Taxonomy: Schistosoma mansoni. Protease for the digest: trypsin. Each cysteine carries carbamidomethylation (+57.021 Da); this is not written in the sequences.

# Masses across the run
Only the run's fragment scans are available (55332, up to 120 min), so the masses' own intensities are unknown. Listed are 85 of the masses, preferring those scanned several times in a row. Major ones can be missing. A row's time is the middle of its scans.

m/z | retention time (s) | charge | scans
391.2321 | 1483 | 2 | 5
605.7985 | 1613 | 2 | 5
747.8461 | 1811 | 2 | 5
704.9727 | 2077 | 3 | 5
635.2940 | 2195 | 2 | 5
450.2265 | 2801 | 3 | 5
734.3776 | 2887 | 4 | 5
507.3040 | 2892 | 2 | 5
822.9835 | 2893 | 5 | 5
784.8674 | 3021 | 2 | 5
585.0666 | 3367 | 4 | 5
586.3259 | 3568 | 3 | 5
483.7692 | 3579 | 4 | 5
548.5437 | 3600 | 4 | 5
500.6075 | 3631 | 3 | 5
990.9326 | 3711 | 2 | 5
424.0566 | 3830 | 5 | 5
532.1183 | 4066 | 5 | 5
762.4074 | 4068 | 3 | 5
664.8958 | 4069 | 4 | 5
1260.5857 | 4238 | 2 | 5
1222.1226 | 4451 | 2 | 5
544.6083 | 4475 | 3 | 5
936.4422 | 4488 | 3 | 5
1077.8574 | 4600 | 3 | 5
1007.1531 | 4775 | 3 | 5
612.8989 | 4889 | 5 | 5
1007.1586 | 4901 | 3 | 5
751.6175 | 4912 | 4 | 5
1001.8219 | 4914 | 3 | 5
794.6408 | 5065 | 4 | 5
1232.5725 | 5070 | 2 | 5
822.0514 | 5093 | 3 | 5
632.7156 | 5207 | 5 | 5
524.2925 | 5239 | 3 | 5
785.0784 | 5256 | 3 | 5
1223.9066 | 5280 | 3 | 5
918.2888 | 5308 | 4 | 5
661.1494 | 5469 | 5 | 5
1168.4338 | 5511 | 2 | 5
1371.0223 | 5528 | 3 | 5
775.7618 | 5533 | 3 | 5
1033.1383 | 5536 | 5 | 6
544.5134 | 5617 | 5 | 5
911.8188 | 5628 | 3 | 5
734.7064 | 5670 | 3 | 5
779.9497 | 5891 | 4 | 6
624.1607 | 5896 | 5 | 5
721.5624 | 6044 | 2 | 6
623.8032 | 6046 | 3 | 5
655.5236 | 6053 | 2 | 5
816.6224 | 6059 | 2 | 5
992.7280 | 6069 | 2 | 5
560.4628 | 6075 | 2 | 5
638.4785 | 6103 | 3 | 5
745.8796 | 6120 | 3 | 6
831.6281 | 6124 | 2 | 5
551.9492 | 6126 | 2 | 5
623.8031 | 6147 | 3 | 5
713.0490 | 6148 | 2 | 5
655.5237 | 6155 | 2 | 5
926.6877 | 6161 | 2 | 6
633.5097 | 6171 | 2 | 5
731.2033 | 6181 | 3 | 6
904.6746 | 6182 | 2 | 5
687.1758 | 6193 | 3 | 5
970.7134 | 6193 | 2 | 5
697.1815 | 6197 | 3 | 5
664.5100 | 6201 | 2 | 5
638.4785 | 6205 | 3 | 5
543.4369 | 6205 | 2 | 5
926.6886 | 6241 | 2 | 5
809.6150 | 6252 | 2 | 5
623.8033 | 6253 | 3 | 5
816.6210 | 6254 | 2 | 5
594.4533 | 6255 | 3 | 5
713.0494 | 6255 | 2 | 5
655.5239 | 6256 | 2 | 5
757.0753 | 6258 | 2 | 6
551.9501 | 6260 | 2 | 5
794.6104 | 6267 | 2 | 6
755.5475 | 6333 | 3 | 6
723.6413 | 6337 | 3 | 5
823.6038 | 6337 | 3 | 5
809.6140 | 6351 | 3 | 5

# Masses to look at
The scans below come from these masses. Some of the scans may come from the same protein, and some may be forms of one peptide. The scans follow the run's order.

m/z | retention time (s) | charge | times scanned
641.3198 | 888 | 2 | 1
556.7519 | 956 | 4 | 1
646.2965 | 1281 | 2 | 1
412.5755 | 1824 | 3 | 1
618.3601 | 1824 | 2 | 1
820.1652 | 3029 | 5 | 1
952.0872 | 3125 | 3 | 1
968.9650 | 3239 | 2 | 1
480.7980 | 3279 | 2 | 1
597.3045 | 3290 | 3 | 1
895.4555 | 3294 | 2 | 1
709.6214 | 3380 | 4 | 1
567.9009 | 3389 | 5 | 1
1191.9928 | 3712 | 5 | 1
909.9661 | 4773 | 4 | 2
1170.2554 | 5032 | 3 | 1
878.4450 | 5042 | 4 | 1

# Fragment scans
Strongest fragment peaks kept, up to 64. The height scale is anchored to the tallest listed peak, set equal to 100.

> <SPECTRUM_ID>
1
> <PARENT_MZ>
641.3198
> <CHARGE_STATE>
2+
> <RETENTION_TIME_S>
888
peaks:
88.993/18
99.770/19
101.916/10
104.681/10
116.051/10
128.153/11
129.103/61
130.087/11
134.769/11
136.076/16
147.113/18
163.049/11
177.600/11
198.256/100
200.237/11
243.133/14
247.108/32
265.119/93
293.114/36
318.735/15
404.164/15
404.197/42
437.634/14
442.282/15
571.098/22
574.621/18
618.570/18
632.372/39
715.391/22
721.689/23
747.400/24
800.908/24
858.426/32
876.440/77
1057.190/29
Annotation: 147.113 y1 | 632.372 y5 | 747.400 y6 | 876.440 y7 | 293.114 b2 | 129.103 y1-H2O | 130.087 y1-NH3 | 858.426 y7-H2O | 265.119 a2 | 136.076 immonium Y
Possible sequences:
1. EYIEDNKKDK (confidence 0.99)
Source protein: a variant or close relative of Antigen 10-3 (P13492)

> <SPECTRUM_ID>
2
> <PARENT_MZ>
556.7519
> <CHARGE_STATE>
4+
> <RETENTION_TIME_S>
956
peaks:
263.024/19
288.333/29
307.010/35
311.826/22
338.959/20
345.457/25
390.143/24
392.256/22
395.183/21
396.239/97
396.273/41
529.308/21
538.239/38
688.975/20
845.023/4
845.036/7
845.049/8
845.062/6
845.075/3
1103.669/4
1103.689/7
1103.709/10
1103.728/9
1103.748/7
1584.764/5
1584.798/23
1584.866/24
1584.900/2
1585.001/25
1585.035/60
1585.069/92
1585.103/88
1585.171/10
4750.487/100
Annotation: none made
Possible sequences: none found

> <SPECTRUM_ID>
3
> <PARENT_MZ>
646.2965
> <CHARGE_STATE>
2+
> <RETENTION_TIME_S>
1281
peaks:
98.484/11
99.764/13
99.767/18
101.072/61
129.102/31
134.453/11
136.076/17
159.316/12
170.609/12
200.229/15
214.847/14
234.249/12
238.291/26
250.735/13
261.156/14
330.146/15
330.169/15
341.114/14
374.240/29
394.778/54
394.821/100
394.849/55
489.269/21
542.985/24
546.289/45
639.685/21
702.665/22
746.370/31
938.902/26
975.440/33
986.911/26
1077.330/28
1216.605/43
Annotation: 261.156 y3 | 374.240 y4 | 489.269 y5 | 546.289 y6 | 746.370 y8 | 975.440 y10 | 129.102 y1-H2O | 101.072 immonium Q
Possible sequences:
1. TSQNDAEGDLGGK (confidence 0.90)
Source protein: Eukaryotic release factor 3-related (Erfs) (Hbs1-like) (A0A5K4EMQ9)

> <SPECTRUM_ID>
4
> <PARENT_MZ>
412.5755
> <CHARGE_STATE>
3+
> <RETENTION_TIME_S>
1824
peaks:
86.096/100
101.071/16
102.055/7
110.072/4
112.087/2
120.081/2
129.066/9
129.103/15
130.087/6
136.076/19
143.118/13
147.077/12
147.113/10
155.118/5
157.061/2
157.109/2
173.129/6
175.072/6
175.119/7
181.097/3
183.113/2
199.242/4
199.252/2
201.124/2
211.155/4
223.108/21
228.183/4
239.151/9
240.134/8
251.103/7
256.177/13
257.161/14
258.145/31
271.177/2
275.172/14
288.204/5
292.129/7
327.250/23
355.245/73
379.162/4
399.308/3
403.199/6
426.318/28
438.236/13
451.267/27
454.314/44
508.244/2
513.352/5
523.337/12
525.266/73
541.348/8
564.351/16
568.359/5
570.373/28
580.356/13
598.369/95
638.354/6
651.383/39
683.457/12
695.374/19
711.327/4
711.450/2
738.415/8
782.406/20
Annotation: 147.113 y1 | 275.172 y2 | 438.236 y3 | 525.266 y4 | 638.354 y5 | 695.374 y6 | 782.406 y7 | 256.177 b2 | 355.245 b3 | 454.314 b4 | 541.348 b5 | 271.177 b5++ | 598.369 b6 | 711.450 b7 | 129.103 y1-H2O | 130.087 y1-NH3 | 257.161 y2-H2O | 258.145 y2-NH3 | 508.244 y4-NH3 | 239.151 b2-NH3 | 523.337 b5-H2O | 580.356 b6-H2O | 228.183 a2 | 327.250 a3 | 426.318 a4 | 513.352 a5 | 570.373 a6 | 683.457 a7 | 173.129 internal IS-CO | 183.113 internal IS-H2O | 201.124 internal IS | 223.108 internal SY-CO | 251.103 internal SY | 292.129 internal YQ | 379.162 internal SYQ | 86.096 immonium L/I | 101.071 immonium Q | 112.087 immonium R-NH3 | 136.076 immonium Y
Possible sequences:
1. RVVVSGISYQK (confidence 0.99)
Source protein: Major egg antigen (A0A5K4F2D7)

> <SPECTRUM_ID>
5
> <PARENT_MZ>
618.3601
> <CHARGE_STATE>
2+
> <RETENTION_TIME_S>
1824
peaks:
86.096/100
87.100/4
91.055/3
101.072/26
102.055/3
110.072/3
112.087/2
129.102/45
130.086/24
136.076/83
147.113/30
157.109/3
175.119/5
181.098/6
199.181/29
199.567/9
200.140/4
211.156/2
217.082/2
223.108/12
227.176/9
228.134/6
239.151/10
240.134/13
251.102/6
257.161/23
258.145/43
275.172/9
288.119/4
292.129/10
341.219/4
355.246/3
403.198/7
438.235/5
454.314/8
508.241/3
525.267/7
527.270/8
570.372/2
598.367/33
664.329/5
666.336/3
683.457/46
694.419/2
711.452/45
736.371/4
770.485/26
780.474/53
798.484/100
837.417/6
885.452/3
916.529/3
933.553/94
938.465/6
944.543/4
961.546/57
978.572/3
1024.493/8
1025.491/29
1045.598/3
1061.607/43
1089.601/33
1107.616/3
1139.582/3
The same neutral mass as scan 4, in a different charge state and at about the same time. The peaks in common include scan 4's b3, b4, b6, b7, y1, y2, y3 and y4.
Annotation: 147.113 y1 | 275.172 y2 | 438.235 y3 | 525.267 y4 | 355.246 b3 | 454.314 b4 | 598.367 b6 | 711.452 b7 | 798.484 b8 | 961.546 b9 | 1089.601 b10 | 129.102 y1-H2O | 130.086 y1-NH3 | 257.161 y2-H2O | 258.145 y2-NH3 | 508.241 y4-NH3 | 1061.607 y10-H2O | 239.151 b2-NH3 | 694.419 b7-NH3 | 780.474 b8-H2O | 570.372 a6 | 683.457 a7 | 770.485 a8 | 933.553 a9 | 223.108 internal SY-CO | 251.102 internal SY | 292.129 internal YQ | 86.096 immonium L/I | 101.072 immonium Q | 112.087 immonium R-NH3 | 136.076 immonium Y | 87.100 immonium L/I 13C
Possible sequences:
1. RVVVSGISYQK (confidence 0.99)
Source protein: Major egg antigen (A0A5K4F2D7)

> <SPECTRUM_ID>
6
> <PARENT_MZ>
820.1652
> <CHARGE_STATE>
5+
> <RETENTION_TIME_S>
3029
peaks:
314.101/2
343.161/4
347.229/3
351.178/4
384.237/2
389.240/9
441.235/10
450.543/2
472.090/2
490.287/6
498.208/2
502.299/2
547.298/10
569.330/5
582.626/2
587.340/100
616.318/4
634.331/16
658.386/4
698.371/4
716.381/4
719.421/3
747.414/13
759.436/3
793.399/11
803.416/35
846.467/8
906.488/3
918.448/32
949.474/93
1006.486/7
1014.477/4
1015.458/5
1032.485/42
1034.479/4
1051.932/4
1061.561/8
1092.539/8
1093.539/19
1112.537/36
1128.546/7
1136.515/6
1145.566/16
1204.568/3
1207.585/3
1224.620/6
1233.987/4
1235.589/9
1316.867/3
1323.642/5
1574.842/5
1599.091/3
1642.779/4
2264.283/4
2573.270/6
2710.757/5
Annotation: 389.240 y3 | 490.287 y4 | 587.340 y5 | 716.381 y6 | 803.416 y7 | 918.448 y8 | 1032.485 y9 | 1145.566 y10 | 384.237 b3 | 547.298 b4 | 634.331 b5 | 747.414 b6 | 949.474 b8 | 1112.537 b9 | 1323.642 b11 | 569.330 y5-H2O | 698.371 y6-H2O | 1014.477 y9-H2O | 1015.458 y9-NH3 | 1128.546 y10-NH3 | 616.318 b5-H2O | 1051.932 b18-H2O++ | 719.421 a6 | 343.161 internal LND | 441.235 internal EPTI
Possible sequences:
1. RNLYSISDYPNHEDDADDDDDKNMILNDSEPTIEK (confidence 0.90)
Source protein: Myb domain-containing protein (A0A3Q0KHA3)

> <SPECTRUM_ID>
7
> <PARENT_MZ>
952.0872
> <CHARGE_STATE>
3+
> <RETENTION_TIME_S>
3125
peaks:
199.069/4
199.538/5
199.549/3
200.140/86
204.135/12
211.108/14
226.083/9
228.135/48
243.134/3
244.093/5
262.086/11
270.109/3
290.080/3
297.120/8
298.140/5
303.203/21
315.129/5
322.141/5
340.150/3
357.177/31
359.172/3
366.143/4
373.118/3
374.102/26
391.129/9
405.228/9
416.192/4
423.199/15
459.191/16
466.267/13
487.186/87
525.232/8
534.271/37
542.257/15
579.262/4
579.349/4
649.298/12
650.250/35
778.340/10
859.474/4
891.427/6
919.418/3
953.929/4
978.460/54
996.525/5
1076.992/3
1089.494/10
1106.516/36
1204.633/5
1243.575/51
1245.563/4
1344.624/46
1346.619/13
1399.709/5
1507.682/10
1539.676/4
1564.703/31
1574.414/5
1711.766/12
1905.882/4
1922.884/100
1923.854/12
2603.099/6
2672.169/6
Annotation: 405.228 y3 | 534.271 y4 | 649.298 y5 | 778.340 y6 | 891.427 y7 | 978.460 y8 | 1106.516 y9 | 1243.575 y10 | 1344.624 y11 | 1507.682 y12 | 1564.703 y13 | 1711.766 y14 | 1922.884 y16 | 1076.992 y18++ | 228.135 b2 | 357.177 b3 | 542.257 b5 | 1089.494 y9-NH3 | 211.108 b2-NH3 | 340.150 b3-NH3 | 525.232 b5-NH3 | 200.140 a2 | 226.083 internal EN-H2O | 243.134 internal LE | 244.093 internal EN | 262.086 internal CE-CO | 290.080 internal CE | 297.120 internal ENA-H2O | 315.129 internal ENA | 322.141 internal GYT | 359.172 internal PNF | 373.118 internal CET-H2O | 391.129 internal CET | 416.192 internal PNFG
Possible sequences:
1. NLENACETPNFGYTHQSLEDEMVR (confidence 0.99)
Source protein: a variant or close relative of Desmoplakin SH3 domain-containing protein (A0A5K4F4W9)

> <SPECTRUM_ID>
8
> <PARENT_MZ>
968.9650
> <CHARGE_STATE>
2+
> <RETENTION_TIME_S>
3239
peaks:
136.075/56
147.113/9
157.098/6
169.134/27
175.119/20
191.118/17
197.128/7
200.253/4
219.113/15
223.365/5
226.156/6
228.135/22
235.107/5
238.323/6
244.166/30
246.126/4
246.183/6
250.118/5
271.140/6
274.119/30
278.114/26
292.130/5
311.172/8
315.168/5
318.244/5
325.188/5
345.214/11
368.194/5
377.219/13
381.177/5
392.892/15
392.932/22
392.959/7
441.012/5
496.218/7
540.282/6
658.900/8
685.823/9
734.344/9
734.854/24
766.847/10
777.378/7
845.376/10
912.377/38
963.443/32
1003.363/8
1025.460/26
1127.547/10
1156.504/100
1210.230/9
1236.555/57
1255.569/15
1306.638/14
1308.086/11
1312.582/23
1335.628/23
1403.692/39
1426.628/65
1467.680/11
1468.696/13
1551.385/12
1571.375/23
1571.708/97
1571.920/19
Annotation: 147.113 y1 | 244.166 y2 | 345.214 y3 | 912.377 y7 | 1025.460 y8 | 1156.504 y9 | 1255.569 y10 | 1312.582 y11 | 1426.628 y12 | 228.135 b2 | 315.168 b3 | 226.156 y2-H2O | 734.344 y6-H2O | 271.140 internal VNG | 311.172 internal PVN | 368.194 internal PVNG | 136.075 immonium Y
Possible sequences:
1. INSPVNGVMLCDYETPK (confidence 0.99)
Source protein: Desmoplakin SH3 domain-containing protein (A0A5K4F4W9)

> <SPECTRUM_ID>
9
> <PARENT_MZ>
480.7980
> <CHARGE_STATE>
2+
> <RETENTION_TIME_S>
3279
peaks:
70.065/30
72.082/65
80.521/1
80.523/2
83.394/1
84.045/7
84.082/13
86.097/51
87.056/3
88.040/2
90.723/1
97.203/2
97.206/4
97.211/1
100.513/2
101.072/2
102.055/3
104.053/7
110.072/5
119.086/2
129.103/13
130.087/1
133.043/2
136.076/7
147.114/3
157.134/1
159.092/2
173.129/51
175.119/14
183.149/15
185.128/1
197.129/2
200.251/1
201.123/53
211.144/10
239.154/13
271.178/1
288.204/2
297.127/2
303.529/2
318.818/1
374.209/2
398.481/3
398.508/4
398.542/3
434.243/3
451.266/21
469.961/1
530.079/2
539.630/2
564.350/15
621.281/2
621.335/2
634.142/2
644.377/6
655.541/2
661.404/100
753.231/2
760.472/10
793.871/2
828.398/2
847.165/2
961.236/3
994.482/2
Annotation: 175.119 y1 | 288.204 y2 | 451.266 y3 | 564.350 y4 | 661.404 y5 | 760.472 y6 | 201.123 b2 | 271.178 y2-NH3 | 434.243 y3-NH3 | 644.377 y5-NH3 | 173.129 a2 | 183.149 internal PI-CO | 197.129 internal VP | 211.144 internal PI | 374.209 internal PIY | 70.065 immonium P | 72.082 immonium V | 86.097 immonium L/I | 136.076 immonium Y
Possible sequences:
1. SLVPIYLR (confidence 0.99)
Source protein: Desmoplakin SH3 domain-containing protein (A0A5K4F4W9)

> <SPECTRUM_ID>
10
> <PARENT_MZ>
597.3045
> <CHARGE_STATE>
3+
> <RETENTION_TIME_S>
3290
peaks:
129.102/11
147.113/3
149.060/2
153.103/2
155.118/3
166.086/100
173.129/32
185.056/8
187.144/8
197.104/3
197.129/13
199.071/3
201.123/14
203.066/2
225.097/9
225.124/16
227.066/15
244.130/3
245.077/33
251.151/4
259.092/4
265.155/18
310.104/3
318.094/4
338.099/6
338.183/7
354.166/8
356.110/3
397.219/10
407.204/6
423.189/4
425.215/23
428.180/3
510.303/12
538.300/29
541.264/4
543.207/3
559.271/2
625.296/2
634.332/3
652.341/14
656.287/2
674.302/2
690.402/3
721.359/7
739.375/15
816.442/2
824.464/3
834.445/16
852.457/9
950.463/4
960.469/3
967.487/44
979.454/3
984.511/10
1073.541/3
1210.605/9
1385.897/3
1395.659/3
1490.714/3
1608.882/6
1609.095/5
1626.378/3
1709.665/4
Annotation: 166.086 y1 | 265.155 y2 | 201.123 b2 | 425.215 b4 | 538.300 b5 | 652.341 b6 | 739.375 b7 | 852.457 b8 | 967.487 b9 | 1210.605 b11 | 407.204 b4-H2O | 634.332 b6-H2O | 721.359 b7-H2O | 834.445 b8-H2O | 950.463 b9-NH3 | 173.129 a2 | 397.219 a4 | 510.303 a5 | 824.464 a8 | 185.056 internal DS-H2O | 197.104 internal SH-CO | 203.066 internal DS | 225.097 internal SH | 244.130 internal DK | 251.151 internal HL | 318.094 internal DDS | 338.183 internal LSH
Possible sequences:
1. SLSHLNSLDKDDSIVF (confidence 0.99)
Source protein: Myb domain-containing protein (A0A3Q0KHA3)

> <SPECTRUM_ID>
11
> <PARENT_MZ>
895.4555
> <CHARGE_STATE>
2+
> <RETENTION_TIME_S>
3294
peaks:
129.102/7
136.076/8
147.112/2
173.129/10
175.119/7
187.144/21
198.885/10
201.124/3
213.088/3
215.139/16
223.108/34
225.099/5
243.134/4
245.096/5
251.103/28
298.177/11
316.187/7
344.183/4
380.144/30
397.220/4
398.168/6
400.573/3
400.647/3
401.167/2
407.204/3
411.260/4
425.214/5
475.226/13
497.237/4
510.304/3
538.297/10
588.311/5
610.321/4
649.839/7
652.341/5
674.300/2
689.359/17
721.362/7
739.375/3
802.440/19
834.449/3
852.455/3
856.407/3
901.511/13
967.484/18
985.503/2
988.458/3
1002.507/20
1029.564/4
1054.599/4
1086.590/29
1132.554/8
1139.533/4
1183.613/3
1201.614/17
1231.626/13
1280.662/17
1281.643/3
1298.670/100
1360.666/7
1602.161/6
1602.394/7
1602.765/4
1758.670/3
Same neutral mass as scan 10, in a different charge state and at about the same time. Shared peaks include scan 10's b2, b4, b5, b6, b7, b8 and b9.
Annotation: 201.124 b2 | 425.214 b4 | 538.297 b5 | 652.341 b6 | 739.375 b7 | 852.455 b8 | 967.484 b9 | 407.204 b4-H2O | 721.362 b7-H2O | 834.449 b8-H2O | 173.129 a2 | 397.220 a4 | 510.304 a5
Possible sequences:
1. SLSHLNSLDKDDSIVF (confidence 0.90)
Source protein: Myb domain-containing protein (A0A3Q0KHA3)

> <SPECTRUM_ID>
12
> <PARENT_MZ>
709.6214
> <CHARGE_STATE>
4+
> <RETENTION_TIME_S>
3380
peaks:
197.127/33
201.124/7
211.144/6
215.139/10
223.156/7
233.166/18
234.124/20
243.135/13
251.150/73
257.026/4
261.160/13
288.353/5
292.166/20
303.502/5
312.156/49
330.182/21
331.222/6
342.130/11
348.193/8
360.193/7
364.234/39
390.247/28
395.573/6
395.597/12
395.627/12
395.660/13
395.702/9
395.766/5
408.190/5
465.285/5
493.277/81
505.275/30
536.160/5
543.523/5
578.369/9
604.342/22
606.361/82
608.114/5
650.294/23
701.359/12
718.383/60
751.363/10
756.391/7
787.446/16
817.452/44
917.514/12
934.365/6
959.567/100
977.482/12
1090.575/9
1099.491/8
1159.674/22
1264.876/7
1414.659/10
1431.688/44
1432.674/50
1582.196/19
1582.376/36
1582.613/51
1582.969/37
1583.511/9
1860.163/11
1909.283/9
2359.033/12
Annotation: 390.247 y3 | 505.275 y4 | 604.342 y5 | 718.383 y6 | 817.452 y7 | 977.482 y8 | 1090.575 y9 | 1431.688 y12 | 251.150 b2 | 364.234 b3 | 493.277 b4 | 606.361 b5 | 917.514 b8 | 701.359 y6-NH3 | 1414.659 y12-NH3 | 223.156 a2 | 465.285 a4 | 578.369 a5 | 197.127 internal PV | 211.144 internal IP | 215.139 internal LE-CO | 243.135 internal LE | 292.166 internal YK | 312.156 internal PVD | 342.130 internal PED | 360.193 internal PVY
Possible sequences:
1. LHLEIPVDPVYKPEDLCVNVDSKR (confidence 0.99)
Source protein: Major egg antigen (A0A5K4F2D7)

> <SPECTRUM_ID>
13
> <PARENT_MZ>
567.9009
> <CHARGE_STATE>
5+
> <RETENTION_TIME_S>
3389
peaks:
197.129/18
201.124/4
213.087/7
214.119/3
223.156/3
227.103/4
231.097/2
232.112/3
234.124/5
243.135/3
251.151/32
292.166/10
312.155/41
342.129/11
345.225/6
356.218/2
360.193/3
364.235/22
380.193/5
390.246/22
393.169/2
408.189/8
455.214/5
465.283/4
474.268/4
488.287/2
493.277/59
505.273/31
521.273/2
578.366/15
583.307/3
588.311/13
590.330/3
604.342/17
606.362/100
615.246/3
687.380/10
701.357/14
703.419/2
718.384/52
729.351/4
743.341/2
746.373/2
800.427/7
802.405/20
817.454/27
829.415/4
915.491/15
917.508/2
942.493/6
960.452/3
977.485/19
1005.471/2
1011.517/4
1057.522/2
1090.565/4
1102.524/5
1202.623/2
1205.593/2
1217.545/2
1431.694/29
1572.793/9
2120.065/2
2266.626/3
The same neutral mass as scan 12, at another charge and at about the same time. Shared peaks include that scan's y3, y4, y5, y6, y7, y8, y9 and y12.
Annotation: 390.246 y3 | 505.273 y4 | 604.342 y5 | 718.384 y6 | 817.454 y7 | 977.485 y8 | 1090.565 y9 | 1205.593 y10 | 1431.694 y12 | 251.151 b2 | 364.235 b3 | 493.277 b4 | 606.362 b5 | 703.419 b6 | 917.508 b8 | 701.357 y6-NH3 | 800.427 y7-NH3 | 960.452 y8-NH3 | 223.156 a2 | 465.283 a4 | 578.366 a5 | 197.129 internal PV | 213.087 internal DP | 214.119 internal VN | 227.103 internal PE | 243.135 internal LE | 292.166 internal YK | 312.155 internal PVD | 342.129 internal PED | 356.218 internal LEI | 360.193 internal PVY | 380.193 internal HLE | 455.214 internal PEDL | 488.287 internal PVYK | 615.246 internal PEDLC
Possible sequences:
1. LHLEIPVDPVYKPEDLCVNVDSKR (confidence 0.99)
Source protein: Major egg antigen (A0A5K4F2D7)

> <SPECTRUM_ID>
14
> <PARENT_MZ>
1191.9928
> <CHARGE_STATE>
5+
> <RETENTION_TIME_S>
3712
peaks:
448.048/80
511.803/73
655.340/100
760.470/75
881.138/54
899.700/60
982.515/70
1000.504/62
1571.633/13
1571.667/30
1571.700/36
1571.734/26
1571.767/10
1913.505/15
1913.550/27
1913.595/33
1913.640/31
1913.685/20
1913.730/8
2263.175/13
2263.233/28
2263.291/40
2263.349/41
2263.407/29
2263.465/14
Annotation: none made
Possible sequences: no peptide assigned

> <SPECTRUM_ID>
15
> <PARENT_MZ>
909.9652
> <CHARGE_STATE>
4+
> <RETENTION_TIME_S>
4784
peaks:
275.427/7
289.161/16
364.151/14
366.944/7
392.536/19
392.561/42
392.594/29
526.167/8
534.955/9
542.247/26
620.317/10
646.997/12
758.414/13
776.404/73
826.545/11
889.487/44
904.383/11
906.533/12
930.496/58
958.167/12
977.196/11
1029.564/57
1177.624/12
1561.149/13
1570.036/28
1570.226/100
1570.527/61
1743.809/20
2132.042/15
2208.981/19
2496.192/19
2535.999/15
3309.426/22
Annotation: 289.161 y2 | 758.414 y6 | 930.496 y8 | 1029.564 y9 | 1743.809 b15
Possible sequences:
1. KSSSLYAEFTHSYEIPETVDPLLVTAQLIDNR (confidence 0.60)
Source protein: Major egg antigen (A0A5K4F2D7), if the peptide is right

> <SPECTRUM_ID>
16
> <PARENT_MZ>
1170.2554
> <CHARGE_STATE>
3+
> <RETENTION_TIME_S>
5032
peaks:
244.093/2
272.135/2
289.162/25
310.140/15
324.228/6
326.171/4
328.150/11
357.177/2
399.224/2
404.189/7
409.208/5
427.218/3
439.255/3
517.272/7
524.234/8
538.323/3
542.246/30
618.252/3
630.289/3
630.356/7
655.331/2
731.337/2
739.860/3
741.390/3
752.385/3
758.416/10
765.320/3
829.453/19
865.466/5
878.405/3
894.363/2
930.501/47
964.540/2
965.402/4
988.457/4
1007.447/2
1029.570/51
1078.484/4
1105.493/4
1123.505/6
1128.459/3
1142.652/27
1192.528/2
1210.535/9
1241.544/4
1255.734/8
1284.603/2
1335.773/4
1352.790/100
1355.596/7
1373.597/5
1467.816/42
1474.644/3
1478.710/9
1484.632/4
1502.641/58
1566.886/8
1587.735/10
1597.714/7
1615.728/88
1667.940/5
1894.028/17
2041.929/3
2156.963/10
Annotation: 289.162 y2 | 404.189 y3 | 517.272 y4 | 630.356 y5 | 758.416 y6 | 829.453 y7 | 930.501 y8 | 1029.570 y9 | 1142.652 y10 | 1255.734 y11 | 1352.790 y12 | 1467.816 y13 | 1566.886 y14 | 1667.940 y15 | 1894.028 y17 | 1123.505 b10 | 1210.535 b11 | 1373.597 b12 | 1502.641 b13 | 1615.728 b14 | 2041.929 b18 | 2156.963 b19 | 272.135 y2-NH3 | 741.390 y6-NH3 | 1335.773 y12-NH3 | 244.093 b3-H2O | 357.177 b4-H2O | 1105.493 b10-H2O | 1192.528 b11-H2O | 1355.596 b12-H2O | 1484.632 b13-H2O | 1597.714 b14-H2O | 1474.644 a13 | 1587.735 a14 | 310.140 internal PET-H2O | 324.228 internal PLL | 326.171 internal DPL | 328.150 internal PET | 427.218 internal PETV | 439.255 internal DPLL | 542.246 internal PETVD
Possible sequences:
1. SSSLYAEFTHSYEIPETVDPLLVTAQLIDNR (confidence 0.99)
Source protein: Major egg antigen (A0A5K4F2D7)

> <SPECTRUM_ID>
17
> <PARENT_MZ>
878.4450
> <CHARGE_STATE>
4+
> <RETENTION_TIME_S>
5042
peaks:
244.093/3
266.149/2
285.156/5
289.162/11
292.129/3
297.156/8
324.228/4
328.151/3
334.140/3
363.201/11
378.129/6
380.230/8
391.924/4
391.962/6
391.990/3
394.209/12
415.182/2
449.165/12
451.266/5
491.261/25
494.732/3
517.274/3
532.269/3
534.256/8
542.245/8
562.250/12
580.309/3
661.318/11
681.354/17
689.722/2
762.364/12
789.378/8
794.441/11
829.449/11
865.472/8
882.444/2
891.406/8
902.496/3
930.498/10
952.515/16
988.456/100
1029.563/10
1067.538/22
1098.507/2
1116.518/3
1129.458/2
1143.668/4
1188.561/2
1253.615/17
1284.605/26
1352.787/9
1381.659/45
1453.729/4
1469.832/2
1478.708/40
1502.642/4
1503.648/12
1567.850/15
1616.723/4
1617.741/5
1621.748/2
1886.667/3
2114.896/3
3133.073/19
Annotation: 289.162 y2 | 517.274 y4 | 829.449 y7 | 930.498 y8 | 1029.563 y9 | 1352.787 y12 | 562.250 b10++ | 1502.642 b13 | 244.093 b3-H2O | 1503.648 b13 13C
Possible sequences:
1. SSSLYAEFTHSYEIPETVDPLLVTAQLIDNR picked at isotope +2 (confidence 0.90)
Source protein: Major egg antigen (A0A5K4F2D7)

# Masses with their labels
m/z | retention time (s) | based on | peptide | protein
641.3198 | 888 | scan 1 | EYIEDNKKDK | a variant or close relative of Antigen 10-3 (P13492)
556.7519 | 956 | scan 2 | unknown | -
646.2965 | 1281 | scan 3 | TSQNDAEGDLGGK | Eukaryotic release factor 3-related (Erfs) (Hbs1-like) (A0A5K4EMQ9)
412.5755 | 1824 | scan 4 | RVVVSGISYQK | Major egg antigen (A0A5K4F2D7)
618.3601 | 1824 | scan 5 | RVVVSGISYQK | Major egg antigen (A0A5K4F2D7)
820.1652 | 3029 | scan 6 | RNLYSISDYPNHEDDADDDDDKNMILNDSEPTIEK | Myb domain-containing protein (A0A3Q0KHA3)
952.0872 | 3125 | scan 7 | NLENACETPNFGYTHQSLEDEMVR | a variant or close relative of Desmoplakin SH3 domain-containing protein (A0A5K4F4W9)
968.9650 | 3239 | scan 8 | INSPVNGVMLCDYETPK | Desmoplakin SH3 domain-containing protein (A0A5K4F4W9)
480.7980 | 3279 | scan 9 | SLVPIYLR | Desmoplakin SH3 domain-containing protein (A0A5K4F4W9)
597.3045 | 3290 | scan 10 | SLSHLNSLDKDDSIVF | Myb domain-containing protein (A0A3Q0KHA3)
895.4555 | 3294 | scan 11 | SLSHLNSLDKDDSIVF | Myb domain-containing protein (A0A3Q0KHA3)
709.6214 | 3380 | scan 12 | LHLEIPVDPVYKPEDLCVNVDSKR | Major egg antigen (A0A5K4F2D7)
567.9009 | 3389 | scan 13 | LHLEIPVDPVYKPEDLCVNVDSKR | Major egg antigen (A0A5K4F2D7)
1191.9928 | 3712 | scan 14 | unknown | -
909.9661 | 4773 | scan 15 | KSSSLYAEFTHSYEIPETVDPLLVTAQLIDNR (uncertain) | Major egg antigen (A0A5K4F2D7), if the peptide is right
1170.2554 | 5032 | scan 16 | SSSLYAEFTHSYEIPETVDPLLVTAQLIDNR | Major egg antigen (A0A5K4F2D7)
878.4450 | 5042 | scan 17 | SSSLYAEFTHSYEIPETVDPLLVTAQLIDNR picked at isotope +2 | Major egg antigen (A0A5K4F2D7)

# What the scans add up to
- Scans 4, 5, 12, 13, 16 and 17: 3 peptides of Major egg antigen (A0A5K4F2D7). These scans cover residues 274-307 and 316-346 of its 364 residues. Scan 15 may belong here too.
- Scans 6, 10 and 11: 2 peptides of Myb domain-containing protein (A0A3Q0KHA3). These scans cover residues 232-266 and 393-408 of its 409 residues.
- Scans 7, 8 and 9: 3 peptides of Desmoplakin SH3 domain-containing protein (A0A5K4F4W9) or of its close relatives.